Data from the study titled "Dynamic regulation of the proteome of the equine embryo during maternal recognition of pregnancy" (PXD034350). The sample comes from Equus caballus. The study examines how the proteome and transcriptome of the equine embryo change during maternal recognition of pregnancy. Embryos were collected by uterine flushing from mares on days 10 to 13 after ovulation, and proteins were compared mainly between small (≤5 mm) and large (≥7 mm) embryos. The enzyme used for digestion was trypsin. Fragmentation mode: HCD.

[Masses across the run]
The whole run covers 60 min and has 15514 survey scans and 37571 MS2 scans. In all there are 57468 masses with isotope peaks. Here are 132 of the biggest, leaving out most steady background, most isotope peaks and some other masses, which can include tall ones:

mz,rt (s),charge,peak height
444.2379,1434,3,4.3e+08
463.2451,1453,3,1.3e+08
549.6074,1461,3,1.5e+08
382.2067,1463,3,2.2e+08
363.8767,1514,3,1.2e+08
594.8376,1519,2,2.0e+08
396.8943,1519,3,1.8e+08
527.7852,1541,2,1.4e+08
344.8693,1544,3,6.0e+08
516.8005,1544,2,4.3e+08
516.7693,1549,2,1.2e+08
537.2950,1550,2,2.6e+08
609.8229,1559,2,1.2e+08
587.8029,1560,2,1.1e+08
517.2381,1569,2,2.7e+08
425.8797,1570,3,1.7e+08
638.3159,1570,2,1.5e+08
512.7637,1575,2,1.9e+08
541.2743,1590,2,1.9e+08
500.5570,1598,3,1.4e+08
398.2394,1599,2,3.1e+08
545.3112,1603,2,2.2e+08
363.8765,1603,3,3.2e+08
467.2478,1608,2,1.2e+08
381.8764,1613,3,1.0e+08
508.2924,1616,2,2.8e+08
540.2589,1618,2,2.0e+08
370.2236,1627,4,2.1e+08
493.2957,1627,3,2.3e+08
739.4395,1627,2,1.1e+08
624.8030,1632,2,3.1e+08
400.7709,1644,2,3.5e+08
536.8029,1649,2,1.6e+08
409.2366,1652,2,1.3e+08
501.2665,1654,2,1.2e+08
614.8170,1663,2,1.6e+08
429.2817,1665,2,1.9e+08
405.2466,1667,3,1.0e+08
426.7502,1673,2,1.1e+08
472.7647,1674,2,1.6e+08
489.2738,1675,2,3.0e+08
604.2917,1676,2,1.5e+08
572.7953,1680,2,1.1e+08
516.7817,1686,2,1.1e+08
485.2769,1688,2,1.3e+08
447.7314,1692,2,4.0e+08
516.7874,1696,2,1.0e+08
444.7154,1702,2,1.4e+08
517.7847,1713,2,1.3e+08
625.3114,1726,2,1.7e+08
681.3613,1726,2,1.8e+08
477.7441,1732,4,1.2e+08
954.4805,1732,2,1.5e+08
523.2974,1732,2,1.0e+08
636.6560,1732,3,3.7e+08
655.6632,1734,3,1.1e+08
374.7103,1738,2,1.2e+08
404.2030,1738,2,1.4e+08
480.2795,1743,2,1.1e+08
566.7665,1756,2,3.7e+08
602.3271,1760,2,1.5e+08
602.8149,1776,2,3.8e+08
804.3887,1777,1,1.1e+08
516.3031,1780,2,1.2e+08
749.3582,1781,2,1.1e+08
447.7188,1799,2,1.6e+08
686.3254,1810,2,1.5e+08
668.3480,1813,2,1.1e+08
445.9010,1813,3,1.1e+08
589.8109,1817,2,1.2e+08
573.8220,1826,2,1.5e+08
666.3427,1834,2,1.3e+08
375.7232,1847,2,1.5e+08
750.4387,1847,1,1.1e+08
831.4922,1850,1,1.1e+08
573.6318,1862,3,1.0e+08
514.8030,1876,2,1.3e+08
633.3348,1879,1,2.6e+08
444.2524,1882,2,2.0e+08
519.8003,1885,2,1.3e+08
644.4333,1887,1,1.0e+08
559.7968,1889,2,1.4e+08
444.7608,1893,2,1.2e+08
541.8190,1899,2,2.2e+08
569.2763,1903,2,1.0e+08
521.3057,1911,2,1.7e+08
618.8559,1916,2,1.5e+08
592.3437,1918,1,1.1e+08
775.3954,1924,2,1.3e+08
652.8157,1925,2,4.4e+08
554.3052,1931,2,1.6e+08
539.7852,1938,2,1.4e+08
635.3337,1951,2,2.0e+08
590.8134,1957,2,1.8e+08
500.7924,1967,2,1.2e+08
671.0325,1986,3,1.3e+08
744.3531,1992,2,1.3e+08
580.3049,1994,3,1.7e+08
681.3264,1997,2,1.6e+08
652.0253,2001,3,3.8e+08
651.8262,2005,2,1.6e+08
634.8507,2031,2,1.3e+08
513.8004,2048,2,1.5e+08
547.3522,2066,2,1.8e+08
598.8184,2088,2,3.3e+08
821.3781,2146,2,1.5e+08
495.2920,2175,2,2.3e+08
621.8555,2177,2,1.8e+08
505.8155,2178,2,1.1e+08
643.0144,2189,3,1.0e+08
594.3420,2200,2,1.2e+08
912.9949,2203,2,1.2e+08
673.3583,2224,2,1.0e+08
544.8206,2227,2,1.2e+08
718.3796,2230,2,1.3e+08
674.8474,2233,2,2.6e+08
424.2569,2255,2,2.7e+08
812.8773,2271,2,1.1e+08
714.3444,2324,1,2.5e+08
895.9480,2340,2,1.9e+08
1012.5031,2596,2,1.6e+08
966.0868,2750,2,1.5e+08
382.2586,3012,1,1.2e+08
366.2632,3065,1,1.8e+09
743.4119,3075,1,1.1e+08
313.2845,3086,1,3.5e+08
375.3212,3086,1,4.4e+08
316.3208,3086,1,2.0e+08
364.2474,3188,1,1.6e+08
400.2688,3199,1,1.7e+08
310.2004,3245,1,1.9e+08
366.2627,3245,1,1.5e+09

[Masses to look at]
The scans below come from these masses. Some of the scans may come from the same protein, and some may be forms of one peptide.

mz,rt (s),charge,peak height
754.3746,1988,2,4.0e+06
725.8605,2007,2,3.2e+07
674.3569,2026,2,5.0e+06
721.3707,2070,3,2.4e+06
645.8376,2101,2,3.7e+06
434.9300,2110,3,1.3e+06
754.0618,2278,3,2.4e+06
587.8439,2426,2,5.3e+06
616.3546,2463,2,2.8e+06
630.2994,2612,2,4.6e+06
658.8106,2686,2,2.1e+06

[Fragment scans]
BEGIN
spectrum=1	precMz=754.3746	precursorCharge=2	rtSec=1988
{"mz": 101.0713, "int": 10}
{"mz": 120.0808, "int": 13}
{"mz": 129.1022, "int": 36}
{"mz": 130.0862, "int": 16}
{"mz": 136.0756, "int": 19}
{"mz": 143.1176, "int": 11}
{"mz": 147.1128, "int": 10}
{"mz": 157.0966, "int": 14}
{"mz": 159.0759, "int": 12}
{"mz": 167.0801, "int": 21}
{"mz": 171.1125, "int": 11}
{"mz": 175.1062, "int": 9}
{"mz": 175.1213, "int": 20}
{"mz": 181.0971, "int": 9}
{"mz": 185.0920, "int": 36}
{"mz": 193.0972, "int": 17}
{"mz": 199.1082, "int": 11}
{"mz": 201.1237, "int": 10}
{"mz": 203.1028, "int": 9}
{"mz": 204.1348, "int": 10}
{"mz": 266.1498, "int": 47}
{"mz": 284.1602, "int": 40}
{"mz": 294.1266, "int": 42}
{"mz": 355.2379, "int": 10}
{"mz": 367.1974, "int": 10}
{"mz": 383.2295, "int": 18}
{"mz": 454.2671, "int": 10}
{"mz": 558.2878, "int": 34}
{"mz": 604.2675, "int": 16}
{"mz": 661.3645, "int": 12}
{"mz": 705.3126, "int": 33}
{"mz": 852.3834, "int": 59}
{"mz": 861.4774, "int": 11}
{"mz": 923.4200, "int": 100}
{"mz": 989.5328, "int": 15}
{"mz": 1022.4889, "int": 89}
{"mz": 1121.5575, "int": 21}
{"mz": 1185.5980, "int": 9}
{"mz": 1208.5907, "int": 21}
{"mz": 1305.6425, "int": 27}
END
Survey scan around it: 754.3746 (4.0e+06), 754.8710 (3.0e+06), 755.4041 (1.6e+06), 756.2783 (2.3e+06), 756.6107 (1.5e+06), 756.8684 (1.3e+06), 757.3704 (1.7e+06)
Fragment matches:
120.0808 imm F
143.1176 int VA-28
171.1125 int VA
175.1062 a2
175.1213 y1
181.0971 int TP-18
185.0920 b2-18
199.1082 int TP
203.1028 b2
266.1498 int PSV-18
284.1602 int PSV
383.2295 int PSVV
454.2671 int PSVVA
604.2675 y5
705.3126 y6
852.3834 y7
923.4200 y8
1022.4889 y9
1121.5575 y10
1208.5907 y11
1305.6425 y12
Assignment: TTPSVVAFTAD[Carbamidomethyl]GER
Posterior probability: 0.40
Also possible: TTPSVVAFTADGE[Carbamidomethyl]R - 0.35
The peaks do not settle the modification site.
Source protein: Stress-70 protein, mitochondrial (HSPA9, F7C373), if the peptide is right

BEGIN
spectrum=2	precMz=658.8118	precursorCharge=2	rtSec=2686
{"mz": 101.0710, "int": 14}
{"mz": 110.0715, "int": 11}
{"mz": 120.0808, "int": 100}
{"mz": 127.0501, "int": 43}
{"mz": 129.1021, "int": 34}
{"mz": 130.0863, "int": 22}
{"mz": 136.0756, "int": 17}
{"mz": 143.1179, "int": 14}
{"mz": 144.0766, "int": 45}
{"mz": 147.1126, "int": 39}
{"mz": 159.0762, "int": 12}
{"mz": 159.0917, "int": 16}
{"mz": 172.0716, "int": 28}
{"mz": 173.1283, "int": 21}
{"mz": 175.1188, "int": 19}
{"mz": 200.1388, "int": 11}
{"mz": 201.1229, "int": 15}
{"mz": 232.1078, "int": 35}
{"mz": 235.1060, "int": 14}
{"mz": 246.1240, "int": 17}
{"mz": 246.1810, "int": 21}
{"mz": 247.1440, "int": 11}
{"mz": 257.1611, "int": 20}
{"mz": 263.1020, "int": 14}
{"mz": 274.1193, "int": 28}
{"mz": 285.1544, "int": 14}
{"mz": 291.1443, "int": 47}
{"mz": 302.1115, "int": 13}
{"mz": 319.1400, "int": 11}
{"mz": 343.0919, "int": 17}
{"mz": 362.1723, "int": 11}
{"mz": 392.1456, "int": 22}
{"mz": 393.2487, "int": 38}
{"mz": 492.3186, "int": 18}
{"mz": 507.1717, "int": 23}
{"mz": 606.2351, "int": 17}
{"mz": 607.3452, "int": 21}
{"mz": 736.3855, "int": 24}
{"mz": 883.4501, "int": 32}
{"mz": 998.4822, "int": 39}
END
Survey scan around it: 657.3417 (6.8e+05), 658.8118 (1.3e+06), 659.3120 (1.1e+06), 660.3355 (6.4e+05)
Fragment matches:
120.0808 imm F
129.1021 y1-18
130.0863 y1-17
144.0766 a1
147.1126 y1
172.0716 b1
235.1060 int FD-28
246.1810 y2
247.1440 int VF
263.1020 int FD
291.1443 a2
302.1115 b2-17
319.1400 b2
362.1723 int DVF
392.1456 int DFE
393.2487 y3
492.3186 y4
507.1717 int DFED
607.3452 y5
736.3855 y6
883.4501 y7
998.4822 y8
Assignment: [Carbamidomethyl]-NFDFEDVFVK
Posterior probability: 0.80
Source protein: NADH dehydrogenase [ubiquinone] 1 alpha subcomplex subunit 9, mitochondrial (K9K273), if the peptide is right

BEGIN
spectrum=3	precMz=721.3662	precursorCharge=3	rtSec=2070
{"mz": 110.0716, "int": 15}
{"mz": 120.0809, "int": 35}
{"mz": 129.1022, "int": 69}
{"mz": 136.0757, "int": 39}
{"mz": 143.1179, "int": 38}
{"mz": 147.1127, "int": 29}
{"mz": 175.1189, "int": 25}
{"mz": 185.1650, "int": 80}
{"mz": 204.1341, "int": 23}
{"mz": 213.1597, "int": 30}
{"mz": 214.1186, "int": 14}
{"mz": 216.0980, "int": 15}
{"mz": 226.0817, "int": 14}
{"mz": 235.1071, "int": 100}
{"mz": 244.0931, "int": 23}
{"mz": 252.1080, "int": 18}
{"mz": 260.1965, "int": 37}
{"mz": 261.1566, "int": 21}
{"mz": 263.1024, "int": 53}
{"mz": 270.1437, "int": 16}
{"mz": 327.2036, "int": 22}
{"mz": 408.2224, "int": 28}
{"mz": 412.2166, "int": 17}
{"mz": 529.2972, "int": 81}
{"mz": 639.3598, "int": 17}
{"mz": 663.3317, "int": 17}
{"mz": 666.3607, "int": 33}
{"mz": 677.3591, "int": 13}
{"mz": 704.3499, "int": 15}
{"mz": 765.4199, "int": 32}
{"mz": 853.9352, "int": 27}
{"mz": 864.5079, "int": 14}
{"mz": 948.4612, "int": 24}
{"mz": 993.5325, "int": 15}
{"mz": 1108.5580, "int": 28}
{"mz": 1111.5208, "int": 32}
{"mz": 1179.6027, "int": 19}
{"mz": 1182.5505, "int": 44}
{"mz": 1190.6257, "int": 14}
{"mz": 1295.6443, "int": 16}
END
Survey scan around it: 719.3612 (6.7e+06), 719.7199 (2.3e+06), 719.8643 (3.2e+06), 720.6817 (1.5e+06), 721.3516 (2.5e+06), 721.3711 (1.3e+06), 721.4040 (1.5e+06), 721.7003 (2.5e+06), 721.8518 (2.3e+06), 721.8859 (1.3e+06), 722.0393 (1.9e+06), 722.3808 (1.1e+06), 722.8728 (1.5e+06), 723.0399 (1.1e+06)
Fragment matches:
129.1022 y1-18
136.0757 imm Y
147.1127 y1
185.1650 a2
213.1597 b2
214.1186 int AAA
270.1437 int PTA
327.2036 b3
412.2166 int PTAAA
663.3317 y5
853.9352 y16(2+)
948.4612 y8
1111.5208 y9
1182.5505 y10
1295.6443 y11
Assignment: VINEPTAAALAYGLDKSE[Carbamidomethyl]DK
Posterior probability: 0.15
Also possible: VINEPTAAALAYGLDKSED[Carbamidomethyl]K - 0.15; VINEPTAAALAYGLDK[Carbamidomethyl]SEDK - 0.05
The peaks do not settle the modification site.
Source protein: Stress-70 protein, mitochondrial (HSPA9, F7C373), if the peptide is right

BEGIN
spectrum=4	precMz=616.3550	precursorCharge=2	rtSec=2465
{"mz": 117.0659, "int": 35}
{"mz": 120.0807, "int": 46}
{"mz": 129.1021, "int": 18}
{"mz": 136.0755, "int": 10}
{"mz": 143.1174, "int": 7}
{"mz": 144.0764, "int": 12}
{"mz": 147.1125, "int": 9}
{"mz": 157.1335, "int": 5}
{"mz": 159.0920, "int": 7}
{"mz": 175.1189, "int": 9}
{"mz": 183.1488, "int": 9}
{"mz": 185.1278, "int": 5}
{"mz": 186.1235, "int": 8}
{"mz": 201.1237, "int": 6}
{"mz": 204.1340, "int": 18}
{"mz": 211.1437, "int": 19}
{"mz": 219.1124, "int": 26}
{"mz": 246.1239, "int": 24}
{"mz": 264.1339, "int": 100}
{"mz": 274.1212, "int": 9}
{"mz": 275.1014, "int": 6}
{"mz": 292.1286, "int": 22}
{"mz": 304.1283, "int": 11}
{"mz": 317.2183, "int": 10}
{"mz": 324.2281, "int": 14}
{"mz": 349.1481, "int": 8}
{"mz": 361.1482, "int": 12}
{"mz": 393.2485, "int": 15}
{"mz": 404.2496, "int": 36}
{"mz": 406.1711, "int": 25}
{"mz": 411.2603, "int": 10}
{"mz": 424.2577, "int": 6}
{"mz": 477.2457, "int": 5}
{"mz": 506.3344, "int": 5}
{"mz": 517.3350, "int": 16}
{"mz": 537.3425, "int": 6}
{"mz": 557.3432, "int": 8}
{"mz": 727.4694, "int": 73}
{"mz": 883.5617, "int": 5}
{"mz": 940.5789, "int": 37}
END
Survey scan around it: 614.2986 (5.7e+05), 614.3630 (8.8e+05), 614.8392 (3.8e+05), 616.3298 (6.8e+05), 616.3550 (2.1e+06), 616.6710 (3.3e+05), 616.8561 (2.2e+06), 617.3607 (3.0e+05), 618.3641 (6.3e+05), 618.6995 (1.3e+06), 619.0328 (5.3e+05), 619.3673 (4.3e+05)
Fragment matches:
117.0659 a1
120.0807 imm F
129.1021 y1-18
147.1125 y1
183.1488 int PL-28
186.1235 y2-18
201.1237 int IS
204.1340 y2
211.1437 int PL
264.1339 a2
274.1212 b2-18
292.1286 b2
317.2183 y3
324.2281 int PLI
349.1481 b3
404.2496 y4
406.1711 b4
411.2603 int PLIS
517.3350 y5
727.4694 y7
883.5617 y9
940.5789 y10
Assignment: [Carbamidomethyl]-SFGGVPLISLGK
Posterior probability: 0.65
Source protein: NADH dehydrogenase [ubiquinone] 1 alpha subcomplex subunit 9, mitochondrial (K9K273), if the peptide is right

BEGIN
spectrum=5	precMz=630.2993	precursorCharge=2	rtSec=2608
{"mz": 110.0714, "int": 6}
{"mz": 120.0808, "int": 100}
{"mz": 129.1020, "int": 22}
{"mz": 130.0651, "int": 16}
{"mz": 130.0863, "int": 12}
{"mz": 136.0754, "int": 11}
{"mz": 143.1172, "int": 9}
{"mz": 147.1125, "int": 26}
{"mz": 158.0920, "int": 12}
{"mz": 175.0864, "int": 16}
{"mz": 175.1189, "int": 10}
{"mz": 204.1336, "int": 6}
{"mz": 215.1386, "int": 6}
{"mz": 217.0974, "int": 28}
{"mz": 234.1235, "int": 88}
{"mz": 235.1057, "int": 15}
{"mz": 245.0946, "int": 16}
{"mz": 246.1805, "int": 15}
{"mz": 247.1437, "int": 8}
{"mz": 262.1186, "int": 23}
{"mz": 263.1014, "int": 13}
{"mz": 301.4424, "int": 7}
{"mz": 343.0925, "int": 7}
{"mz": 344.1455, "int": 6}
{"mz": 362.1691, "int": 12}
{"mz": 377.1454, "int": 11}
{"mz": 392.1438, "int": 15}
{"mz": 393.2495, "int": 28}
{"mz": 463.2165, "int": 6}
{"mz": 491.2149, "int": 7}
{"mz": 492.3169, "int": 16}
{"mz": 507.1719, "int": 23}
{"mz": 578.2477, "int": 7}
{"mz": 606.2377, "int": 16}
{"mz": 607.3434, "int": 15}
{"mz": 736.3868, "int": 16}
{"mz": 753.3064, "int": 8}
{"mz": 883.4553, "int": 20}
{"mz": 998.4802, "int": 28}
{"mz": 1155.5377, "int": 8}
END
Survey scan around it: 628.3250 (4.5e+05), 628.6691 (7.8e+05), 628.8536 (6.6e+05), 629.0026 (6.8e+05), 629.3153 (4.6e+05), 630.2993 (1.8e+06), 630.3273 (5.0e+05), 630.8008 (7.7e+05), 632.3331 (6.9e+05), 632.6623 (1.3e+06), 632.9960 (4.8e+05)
Fragment matches:
120.0808 imm F
129.1020 y1-18
130.0863 y1-17
147.1125 y1
234.1235 a2
235.1057 int FD-28
245.0946 b2-17
246.1805 y2
247.1437 int VF
262.1186 b2
263.1014 int FD
344.1455 int EDV
362.1691 int DVF
377.1454 b3
392.1438 int DFE
393.2495 y3
491.2149 int FEDV
492.3169 y4
507.1719 int DFED
607.3434 y5
736.3868 y6
883.4553 y7
998.4802 y8
Assignment: NFDFEDVFVK
Posterior probability: 0.99
Source protein: NADH dehydrogenase [ubiquinone] 1 alpha subcomplex subunit 9, mitochondrial (K9K273)

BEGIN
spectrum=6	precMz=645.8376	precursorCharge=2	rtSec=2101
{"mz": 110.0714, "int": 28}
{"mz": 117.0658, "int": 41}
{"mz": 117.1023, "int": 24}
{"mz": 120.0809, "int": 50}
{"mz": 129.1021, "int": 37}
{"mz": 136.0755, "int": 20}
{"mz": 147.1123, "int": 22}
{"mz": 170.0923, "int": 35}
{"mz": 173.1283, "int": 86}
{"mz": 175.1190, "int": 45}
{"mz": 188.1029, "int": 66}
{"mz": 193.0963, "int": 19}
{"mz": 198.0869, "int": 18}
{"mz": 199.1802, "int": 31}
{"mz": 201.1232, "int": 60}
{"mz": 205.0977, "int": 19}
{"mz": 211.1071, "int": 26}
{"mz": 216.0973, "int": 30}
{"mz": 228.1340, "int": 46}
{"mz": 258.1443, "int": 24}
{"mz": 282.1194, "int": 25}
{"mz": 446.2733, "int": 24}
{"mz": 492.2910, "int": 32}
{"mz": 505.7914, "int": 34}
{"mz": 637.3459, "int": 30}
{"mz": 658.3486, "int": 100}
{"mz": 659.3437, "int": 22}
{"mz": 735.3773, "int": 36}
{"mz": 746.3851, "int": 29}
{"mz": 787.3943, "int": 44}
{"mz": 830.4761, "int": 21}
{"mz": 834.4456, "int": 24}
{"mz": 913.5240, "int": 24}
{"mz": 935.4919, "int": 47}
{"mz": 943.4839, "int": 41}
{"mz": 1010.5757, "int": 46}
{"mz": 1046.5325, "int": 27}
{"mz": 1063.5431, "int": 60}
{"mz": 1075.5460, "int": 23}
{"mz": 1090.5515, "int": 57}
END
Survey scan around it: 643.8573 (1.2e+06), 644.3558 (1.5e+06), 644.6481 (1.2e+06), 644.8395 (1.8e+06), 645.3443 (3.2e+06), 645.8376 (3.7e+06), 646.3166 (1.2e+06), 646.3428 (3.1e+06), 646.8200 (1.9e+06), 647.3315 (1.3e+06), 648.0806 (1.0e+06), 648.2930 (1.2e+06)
Fragment matches:
120.0809 imm F
175.1190 y1
211.1071 b2-17
228.1340 b2
492.2910 y4
735.3773 y6
834.4456 y7
935.4919 y8
1046.5325 y9-17
1063.5431 y9
Assignment: VQQTVQDLFGR
Posterior probability: 0.90
Source protein: Stress-70 protein, mitochondrial (HSPA9, F7C373)

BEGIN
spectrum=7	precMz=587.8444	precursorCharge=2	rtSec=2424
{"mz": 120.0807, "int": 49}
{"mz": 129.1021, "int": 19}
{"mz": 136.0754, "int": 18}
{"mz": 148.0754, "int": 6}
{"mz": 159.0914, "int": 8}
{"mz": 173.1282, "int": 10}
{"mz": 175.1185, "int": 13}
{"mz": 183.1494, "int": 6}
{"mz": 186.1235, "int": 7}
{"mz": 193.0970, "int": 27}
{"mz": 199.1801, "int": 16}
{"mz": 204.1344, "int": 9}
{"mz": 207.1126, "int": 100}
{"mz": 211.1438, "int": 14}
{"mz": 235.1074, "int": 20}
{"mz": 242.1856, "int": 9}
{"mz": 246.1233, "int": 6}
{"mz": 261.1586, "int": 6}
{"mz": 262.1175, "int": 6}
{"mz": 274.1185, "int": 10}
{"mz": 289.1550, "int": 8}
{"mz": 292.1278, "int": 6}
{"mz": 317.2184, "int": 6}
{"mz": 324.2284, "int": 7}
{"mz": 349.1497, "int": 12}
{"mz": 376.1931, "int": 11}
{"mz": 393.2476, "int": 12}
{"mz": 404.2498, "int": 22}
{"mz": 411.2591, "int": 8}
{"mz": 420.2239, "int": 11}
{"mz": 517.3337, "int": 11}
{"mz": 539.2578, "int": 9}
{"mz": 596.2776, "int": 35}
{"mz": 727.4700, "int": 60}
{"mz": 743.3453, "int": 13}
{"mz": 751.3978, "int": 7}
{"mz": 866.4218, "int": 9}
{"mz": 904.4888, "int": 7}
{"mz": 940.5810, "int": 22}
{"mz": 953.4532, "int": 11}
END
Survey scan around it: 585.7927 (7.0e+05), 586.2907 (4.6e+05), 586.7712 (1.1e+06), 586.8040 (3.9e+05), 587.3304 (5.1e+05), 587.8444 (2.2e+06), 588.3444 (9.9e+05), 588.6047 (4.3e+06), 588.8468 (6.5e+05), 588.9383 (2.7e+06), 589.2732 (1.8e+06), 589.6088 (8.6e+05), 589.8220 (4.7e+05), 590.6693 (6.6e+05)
Fragment matches:
120.0807 imm F
129.1021 y1-18
183.1494 int PL-28
186.1235 y2-18
204.1344 y2
207.1126 a2
211.1438 int PL
235.1074 b2
262.1175 int FGG
274.1185 b3-18
292.1278 b3
317.2184 y3
324.2284 int PLI
349.1497 b4
404.2498 y4
411.2591 int PLIS
517.3337 y5
727.4700 y7
940.5810 y10
Assignment: SFGGVPLISLGK
Posterior probability: 0.99
Source protein: NADH dehydrogenase [ubiquinone] 1 alpha subcomplex subunit 9, mitochondrial (K9K273)
Probably mixed in: LISWYDNEFGYSNR, charge 3, m/z 588.60; its peaks: y1 175.1185, y3 376.1931, y4 539.2578, y5 596.2776, y6 743.3453

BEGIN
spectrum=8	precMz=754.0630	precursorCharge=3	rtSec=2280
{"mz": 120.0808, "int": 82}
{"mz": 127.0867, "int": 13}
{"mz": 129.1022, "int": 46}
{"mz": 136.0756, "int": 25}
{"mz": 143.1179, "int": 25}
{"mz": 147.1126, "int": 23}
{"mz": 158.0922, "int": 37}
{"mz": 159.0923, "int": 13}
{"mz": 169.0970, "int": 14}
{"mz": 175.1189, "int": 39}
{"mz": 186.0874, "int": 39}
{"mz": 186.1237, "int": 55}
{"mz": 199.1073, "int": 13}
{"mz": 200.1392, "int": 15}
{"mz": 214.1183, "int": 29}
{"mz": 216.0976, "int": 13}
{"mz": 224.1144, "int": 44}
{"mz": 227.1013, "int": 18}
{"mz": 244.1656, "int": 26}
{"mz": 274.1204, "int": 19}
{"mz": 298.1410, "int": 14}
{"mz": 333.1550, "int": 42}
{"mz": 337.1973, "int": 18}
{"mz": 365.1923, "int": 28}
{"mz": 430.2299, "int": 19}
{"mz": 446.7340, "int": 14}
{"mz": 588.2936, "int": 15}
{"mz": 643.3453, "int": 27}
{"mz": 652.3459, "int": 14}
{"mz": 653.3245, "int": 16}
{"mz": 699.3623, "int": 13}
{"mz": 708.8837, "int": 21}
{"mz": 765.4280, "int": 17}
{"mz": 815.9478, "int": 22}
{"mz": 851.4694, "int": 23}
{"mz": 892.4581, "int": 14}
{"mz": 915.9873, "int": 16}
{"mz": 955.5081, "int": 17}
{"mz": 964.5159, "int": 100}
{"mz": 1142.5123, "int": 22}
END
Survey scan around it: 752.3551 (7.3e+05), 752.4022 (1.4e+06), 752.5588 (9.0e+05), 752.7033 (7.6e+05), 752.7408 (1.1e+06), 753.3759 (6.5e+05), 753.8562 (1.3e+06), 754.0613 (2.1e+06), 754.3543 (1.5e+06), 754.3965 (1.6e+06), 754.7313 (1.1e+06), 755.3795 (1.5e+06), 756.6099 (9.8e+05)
Fragment matches:
120.0808 imm F
158.0922 a2
169.0970 int PA
175.1189 y1
186.0874 b2
199.1073 int PE-28
227.1013 int PE
298.1410 int PEA
333.1550 b3
446.7340 y7(2+)
588.2936 y10(2+)
643.3453 y17(3+)
652.3459 y11(2+)
708.8837 y12(2+)
765.4280 y13(2+)
815.9478 y14(2+)
851.4694 y15(2+)
892.4581 y7
915.9873 y16(2+)
955.5081 y17-18(2+)
964.5159 y17(2+)
Assignment: NAFPEATIIKPADIFGREDR
Posterior probability: 0.99
Source protein: NADH dehydrogenase [ubiquinone] 1 alpha subcomplex subunit 9, mitochondrial (K9K273)

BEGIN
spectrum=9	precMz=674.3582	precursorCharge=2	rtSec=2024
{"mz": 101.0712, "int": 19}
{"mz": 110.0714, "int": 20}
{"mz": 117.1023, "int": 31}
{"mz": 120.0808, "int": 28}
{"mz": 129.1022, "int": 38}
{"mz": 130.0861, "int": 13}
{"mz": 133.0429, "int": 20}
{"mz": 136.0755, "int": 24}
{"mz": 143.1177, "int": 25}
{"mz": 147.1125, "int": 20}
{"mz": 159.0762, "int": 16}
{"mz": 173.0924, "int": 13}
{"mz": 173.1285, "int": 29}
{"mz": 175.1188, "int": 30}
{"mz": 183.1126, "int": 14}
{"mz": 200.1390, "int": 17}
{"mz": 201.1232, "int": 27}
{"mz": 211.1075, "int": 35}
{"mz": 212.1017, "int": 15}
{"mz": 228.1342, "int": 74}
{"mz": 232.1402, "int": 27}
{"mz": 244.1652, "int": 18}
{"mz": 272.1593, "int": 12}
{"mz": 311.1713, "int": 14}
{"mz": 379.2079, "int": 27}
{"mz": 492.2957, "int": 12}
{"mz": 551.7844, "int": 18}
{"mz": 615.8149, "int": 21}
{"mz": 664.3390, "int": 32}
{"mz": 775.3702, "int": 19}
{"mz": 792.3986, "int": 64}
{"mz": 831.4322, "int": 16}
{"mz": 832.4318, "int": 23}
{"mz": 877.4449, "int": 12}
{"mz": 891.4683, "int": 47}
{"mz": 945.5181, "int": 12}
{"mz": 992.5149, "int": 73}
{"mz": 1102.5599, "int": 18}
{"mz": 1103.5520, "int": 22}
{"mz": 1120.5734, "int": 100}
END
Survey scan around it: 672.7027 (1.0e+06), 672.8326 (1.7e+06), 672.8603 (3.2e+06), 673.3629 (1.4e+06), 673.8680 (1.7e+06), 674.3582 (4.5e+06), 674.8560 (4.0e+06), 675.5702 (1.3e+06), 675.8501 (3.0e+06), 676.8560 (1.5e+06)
Relative to scan 6, the neutral mass is about 57.04 Da heavier. Shared peaks include that scan's b2, y1 and y4. Shifted by that mass: that scan's y7 to 891.4683, y8 to 992.5149, y9 to 1120.5734.
Fragment matches:
101.0712 imm Q
120.0808 imm F
173.1285 int TV-28
175.1188 y1
183.1126 int TV-18
200.1390 a2
201.1232 int TV
211.1075 b2-17
228.1342 b2
232.1402 y2
379.2079 y3
492.2957 y4
551.7844 y9-18(2+)
615.8149 y10-18(2+)
664.3390 y5
775.3702 y6-17
792.3986 y6
891.4683 y7
992.5149 y8
1102.5599 y9-18
1103.5520 y9-17
1120.5734 y9
Assignment: VQQTVQD[Carbamidomethyl]LFGR
Posterior probability: 0.90
Source protein: Stress-70 protein, mitochondrial (HSPA9, F7C373)

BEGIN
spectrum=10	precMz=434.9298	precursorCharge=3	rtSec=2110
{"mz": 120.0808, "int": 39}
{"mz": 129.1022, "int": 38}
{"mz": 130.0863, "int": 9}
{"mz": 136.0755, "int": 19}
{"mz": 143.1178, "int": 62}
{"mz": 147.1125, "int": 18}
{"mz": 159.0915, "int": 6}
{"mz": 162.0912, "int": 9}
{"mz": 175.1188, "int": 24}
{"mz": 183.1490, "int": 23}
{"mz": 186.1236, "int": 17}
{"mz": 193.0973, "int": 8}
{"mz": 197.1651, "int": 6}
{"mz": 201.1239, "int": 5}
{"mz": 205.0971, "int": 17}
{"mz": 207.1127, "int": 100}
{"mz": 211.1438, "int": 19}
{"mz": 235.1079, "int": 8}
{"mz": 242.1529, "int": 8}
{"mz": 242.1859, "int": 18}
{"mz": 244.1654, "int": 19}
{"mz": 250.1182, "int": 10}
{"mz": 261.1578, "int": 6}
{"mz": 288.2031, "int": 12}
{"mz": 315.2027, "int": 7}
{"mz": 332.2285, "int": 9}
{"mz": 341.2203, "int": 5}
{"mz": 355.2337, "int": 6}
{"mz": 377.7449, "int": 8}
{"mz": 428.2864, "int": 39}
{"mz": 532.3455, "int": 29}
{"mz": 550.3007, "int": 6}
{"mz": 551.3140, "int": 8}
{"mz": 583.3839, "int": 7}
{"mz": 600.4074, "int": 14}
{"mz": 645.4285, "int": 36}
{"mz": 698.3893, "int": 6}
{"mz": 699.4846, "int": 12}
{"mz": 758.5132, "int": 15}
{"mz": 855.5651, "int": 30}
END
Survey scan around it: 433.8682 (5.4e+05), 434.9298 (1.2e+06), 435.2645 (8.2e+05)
Relative to scan 7, the neutral mass is about 128.09 Da heavier. Shared peaks include scan 7's b2. Shifted by that mass: scan 7's y2 to 332.2285 (y3 here), y4 to 532.3455 (y5 here), y5 to 645.4285 (y6 here), y7 to 855.5651 (y8 here).
Fragment matches:
120.0808 imm F
129.1022 y1-18
130.0863 y1-17
147.1125 y1
183.1490 int PL-28
186.1236 int GK
201.1239 int IS
205.0971 int FG
207.1127 a2
211.1438 int PL
235.1079 b2
315.2027 y3-17
332.2285 y3
428.2864 y8(2+)
532.3455 y5
645.4285 y6
758.5132 y7
855.5651 y8
Assignment: SFGGVPLISLGKK
Posterior probability: 0.99
Source protein: NADH dehydrogenase [ubiquinone] 1 alpha subcomplex subunit 9, mitochondrial (K9K273)

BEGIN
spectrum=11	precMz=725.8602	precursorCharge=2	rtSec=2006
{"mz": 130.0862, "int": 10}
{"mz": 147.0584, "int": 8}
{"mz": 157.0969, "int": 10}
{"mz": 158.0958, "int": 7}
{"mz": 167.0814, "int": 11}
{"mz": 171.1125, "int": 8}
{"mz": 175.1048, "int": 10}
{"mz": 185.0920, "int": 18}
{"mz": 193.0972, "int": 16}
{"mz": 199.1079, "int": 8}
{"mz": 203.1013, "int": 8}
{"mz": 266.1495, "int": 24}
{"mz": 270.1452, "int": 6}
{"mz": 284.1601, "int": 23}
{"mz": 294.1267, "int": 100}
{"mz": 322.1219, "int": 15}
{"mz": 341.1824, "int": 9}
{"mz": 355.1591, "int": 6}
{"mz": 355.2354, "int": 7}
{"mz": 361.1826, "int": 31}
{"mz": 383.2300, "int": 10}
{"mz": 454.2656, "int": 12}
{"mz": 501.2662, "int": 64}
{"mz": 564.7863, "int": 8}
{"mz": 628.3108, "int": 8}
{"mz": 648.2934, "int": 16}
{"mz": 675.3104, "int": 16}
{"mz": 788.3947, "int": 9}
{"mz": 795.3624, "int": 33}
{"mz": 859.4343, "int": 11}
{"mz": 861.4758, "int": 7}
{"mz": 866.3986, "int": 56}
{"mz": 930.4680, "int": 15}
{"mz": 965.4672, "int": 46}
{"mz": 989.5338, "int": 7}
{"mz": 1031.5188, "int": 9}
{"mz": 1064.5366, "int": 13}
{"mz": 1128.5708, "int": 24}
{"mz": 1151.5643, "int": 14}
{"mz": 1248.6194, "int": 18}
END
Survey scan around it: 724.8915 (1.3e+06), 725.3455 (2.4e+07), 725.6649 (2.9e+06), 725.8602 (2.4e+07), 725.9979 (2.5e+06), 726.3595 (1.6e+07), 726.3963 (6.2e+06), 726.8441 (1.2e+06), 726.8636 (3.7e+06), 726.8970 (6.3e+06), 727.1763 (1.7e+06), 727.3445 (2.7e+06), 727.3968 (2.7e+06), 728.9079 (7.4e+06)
Fragment matches:
175.1048 a2
185.0920 b2-18
203.1013 b2
266.1495 int PSV-18
284.1601 int PSV
361.1826 y3
383.2300 int PSVV
454.2656 int PSVVA
648.2934 y6
795.3624 y7
866.3986 y8
965.4672 y9
1064.5366 y10
1151.5643 y11
1248.6194 y12
Assignment: TTPSVVAFTADGER
Posterior probability: 0.99
Source protein: Stress-70 protein, mitochondrial (HSPA9, F7C373)

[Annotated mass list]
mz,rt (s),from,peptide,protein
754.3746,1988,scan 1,TTPSVVAFTAD[Carbamidomethyl]GER (only a guess),"HSPA9, if the peptide is right"
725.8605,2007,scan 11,TTPSVVAFTADGER,HSPA9
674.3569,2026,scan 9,VQQTVQD[Carbamidomethyl]LFGR,HSPA9
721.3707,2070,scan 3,VINEPTAAALAYGLDKSE[Carbamidomethyl]DK (only a guess),"HSPA9, if the peptide is right"
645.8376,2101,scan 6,VQQTVQDLFGR,HSPA9
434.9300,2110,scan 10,SFGGVPLISLGKK,"NADH dehydrogenase [ubiquinone] 1 alpha subcomplex subunit 9, mitochondrial (K9K273)"
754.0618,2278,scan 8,NAFPEATIIKPADIFGREDR,"NADH dehydrogenase [ubiquinone] 1 alpha subcomplex subunit 9, mitochondrial (K9K273)"
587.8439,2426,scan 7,SFGGVPLISLGK,"NADH dehydrogenase [ubiquinone] 1 alpha subcomplex subunit 9, mitochondrial (K9K273)"
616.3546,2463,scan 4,[Carbamidomethyl]-SFGGVPLISLGK (uncertain),"NADH dehydrogenase [ubiquinone] 1 alpha subcomplex subunit 9, mitochondrial (K9K273), if the peptide is right"
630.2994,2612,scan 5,NFDFEDVFVK,"NADH dehydrogenase [ubiquinone] 1 alpha subcomplex subunit 9, mitochondrial (K9K273)"
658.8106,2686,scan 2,[Carbamidomethyl]-NFDFEDVFVK (uncertain),"NADH dehydrogenase [ubiquinone] 1 alpha subcomplex subunit 9, mitochondrial (K9K273), if the peptide is right"

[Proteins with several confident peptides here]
- Scans 5, 7, 8 and 10: 4 peptides of NADH dehydrogenase [ubiquinone] 1 alpha subcomplex subunit 9, mitochondrial (K9K273). These scans cover residues 138-147, 193-212 and 222-234 of its 377 residues. Scans 2 and 4 may belong here too.
- Scans 6, 9 and 11: 2 peptides of Stress-70 protein, mitochondrial (HSPA9, F7C373). These scans cover residues 86-99 and 395-405 of its 679 residues. Scans 1 and 3 may belong here too.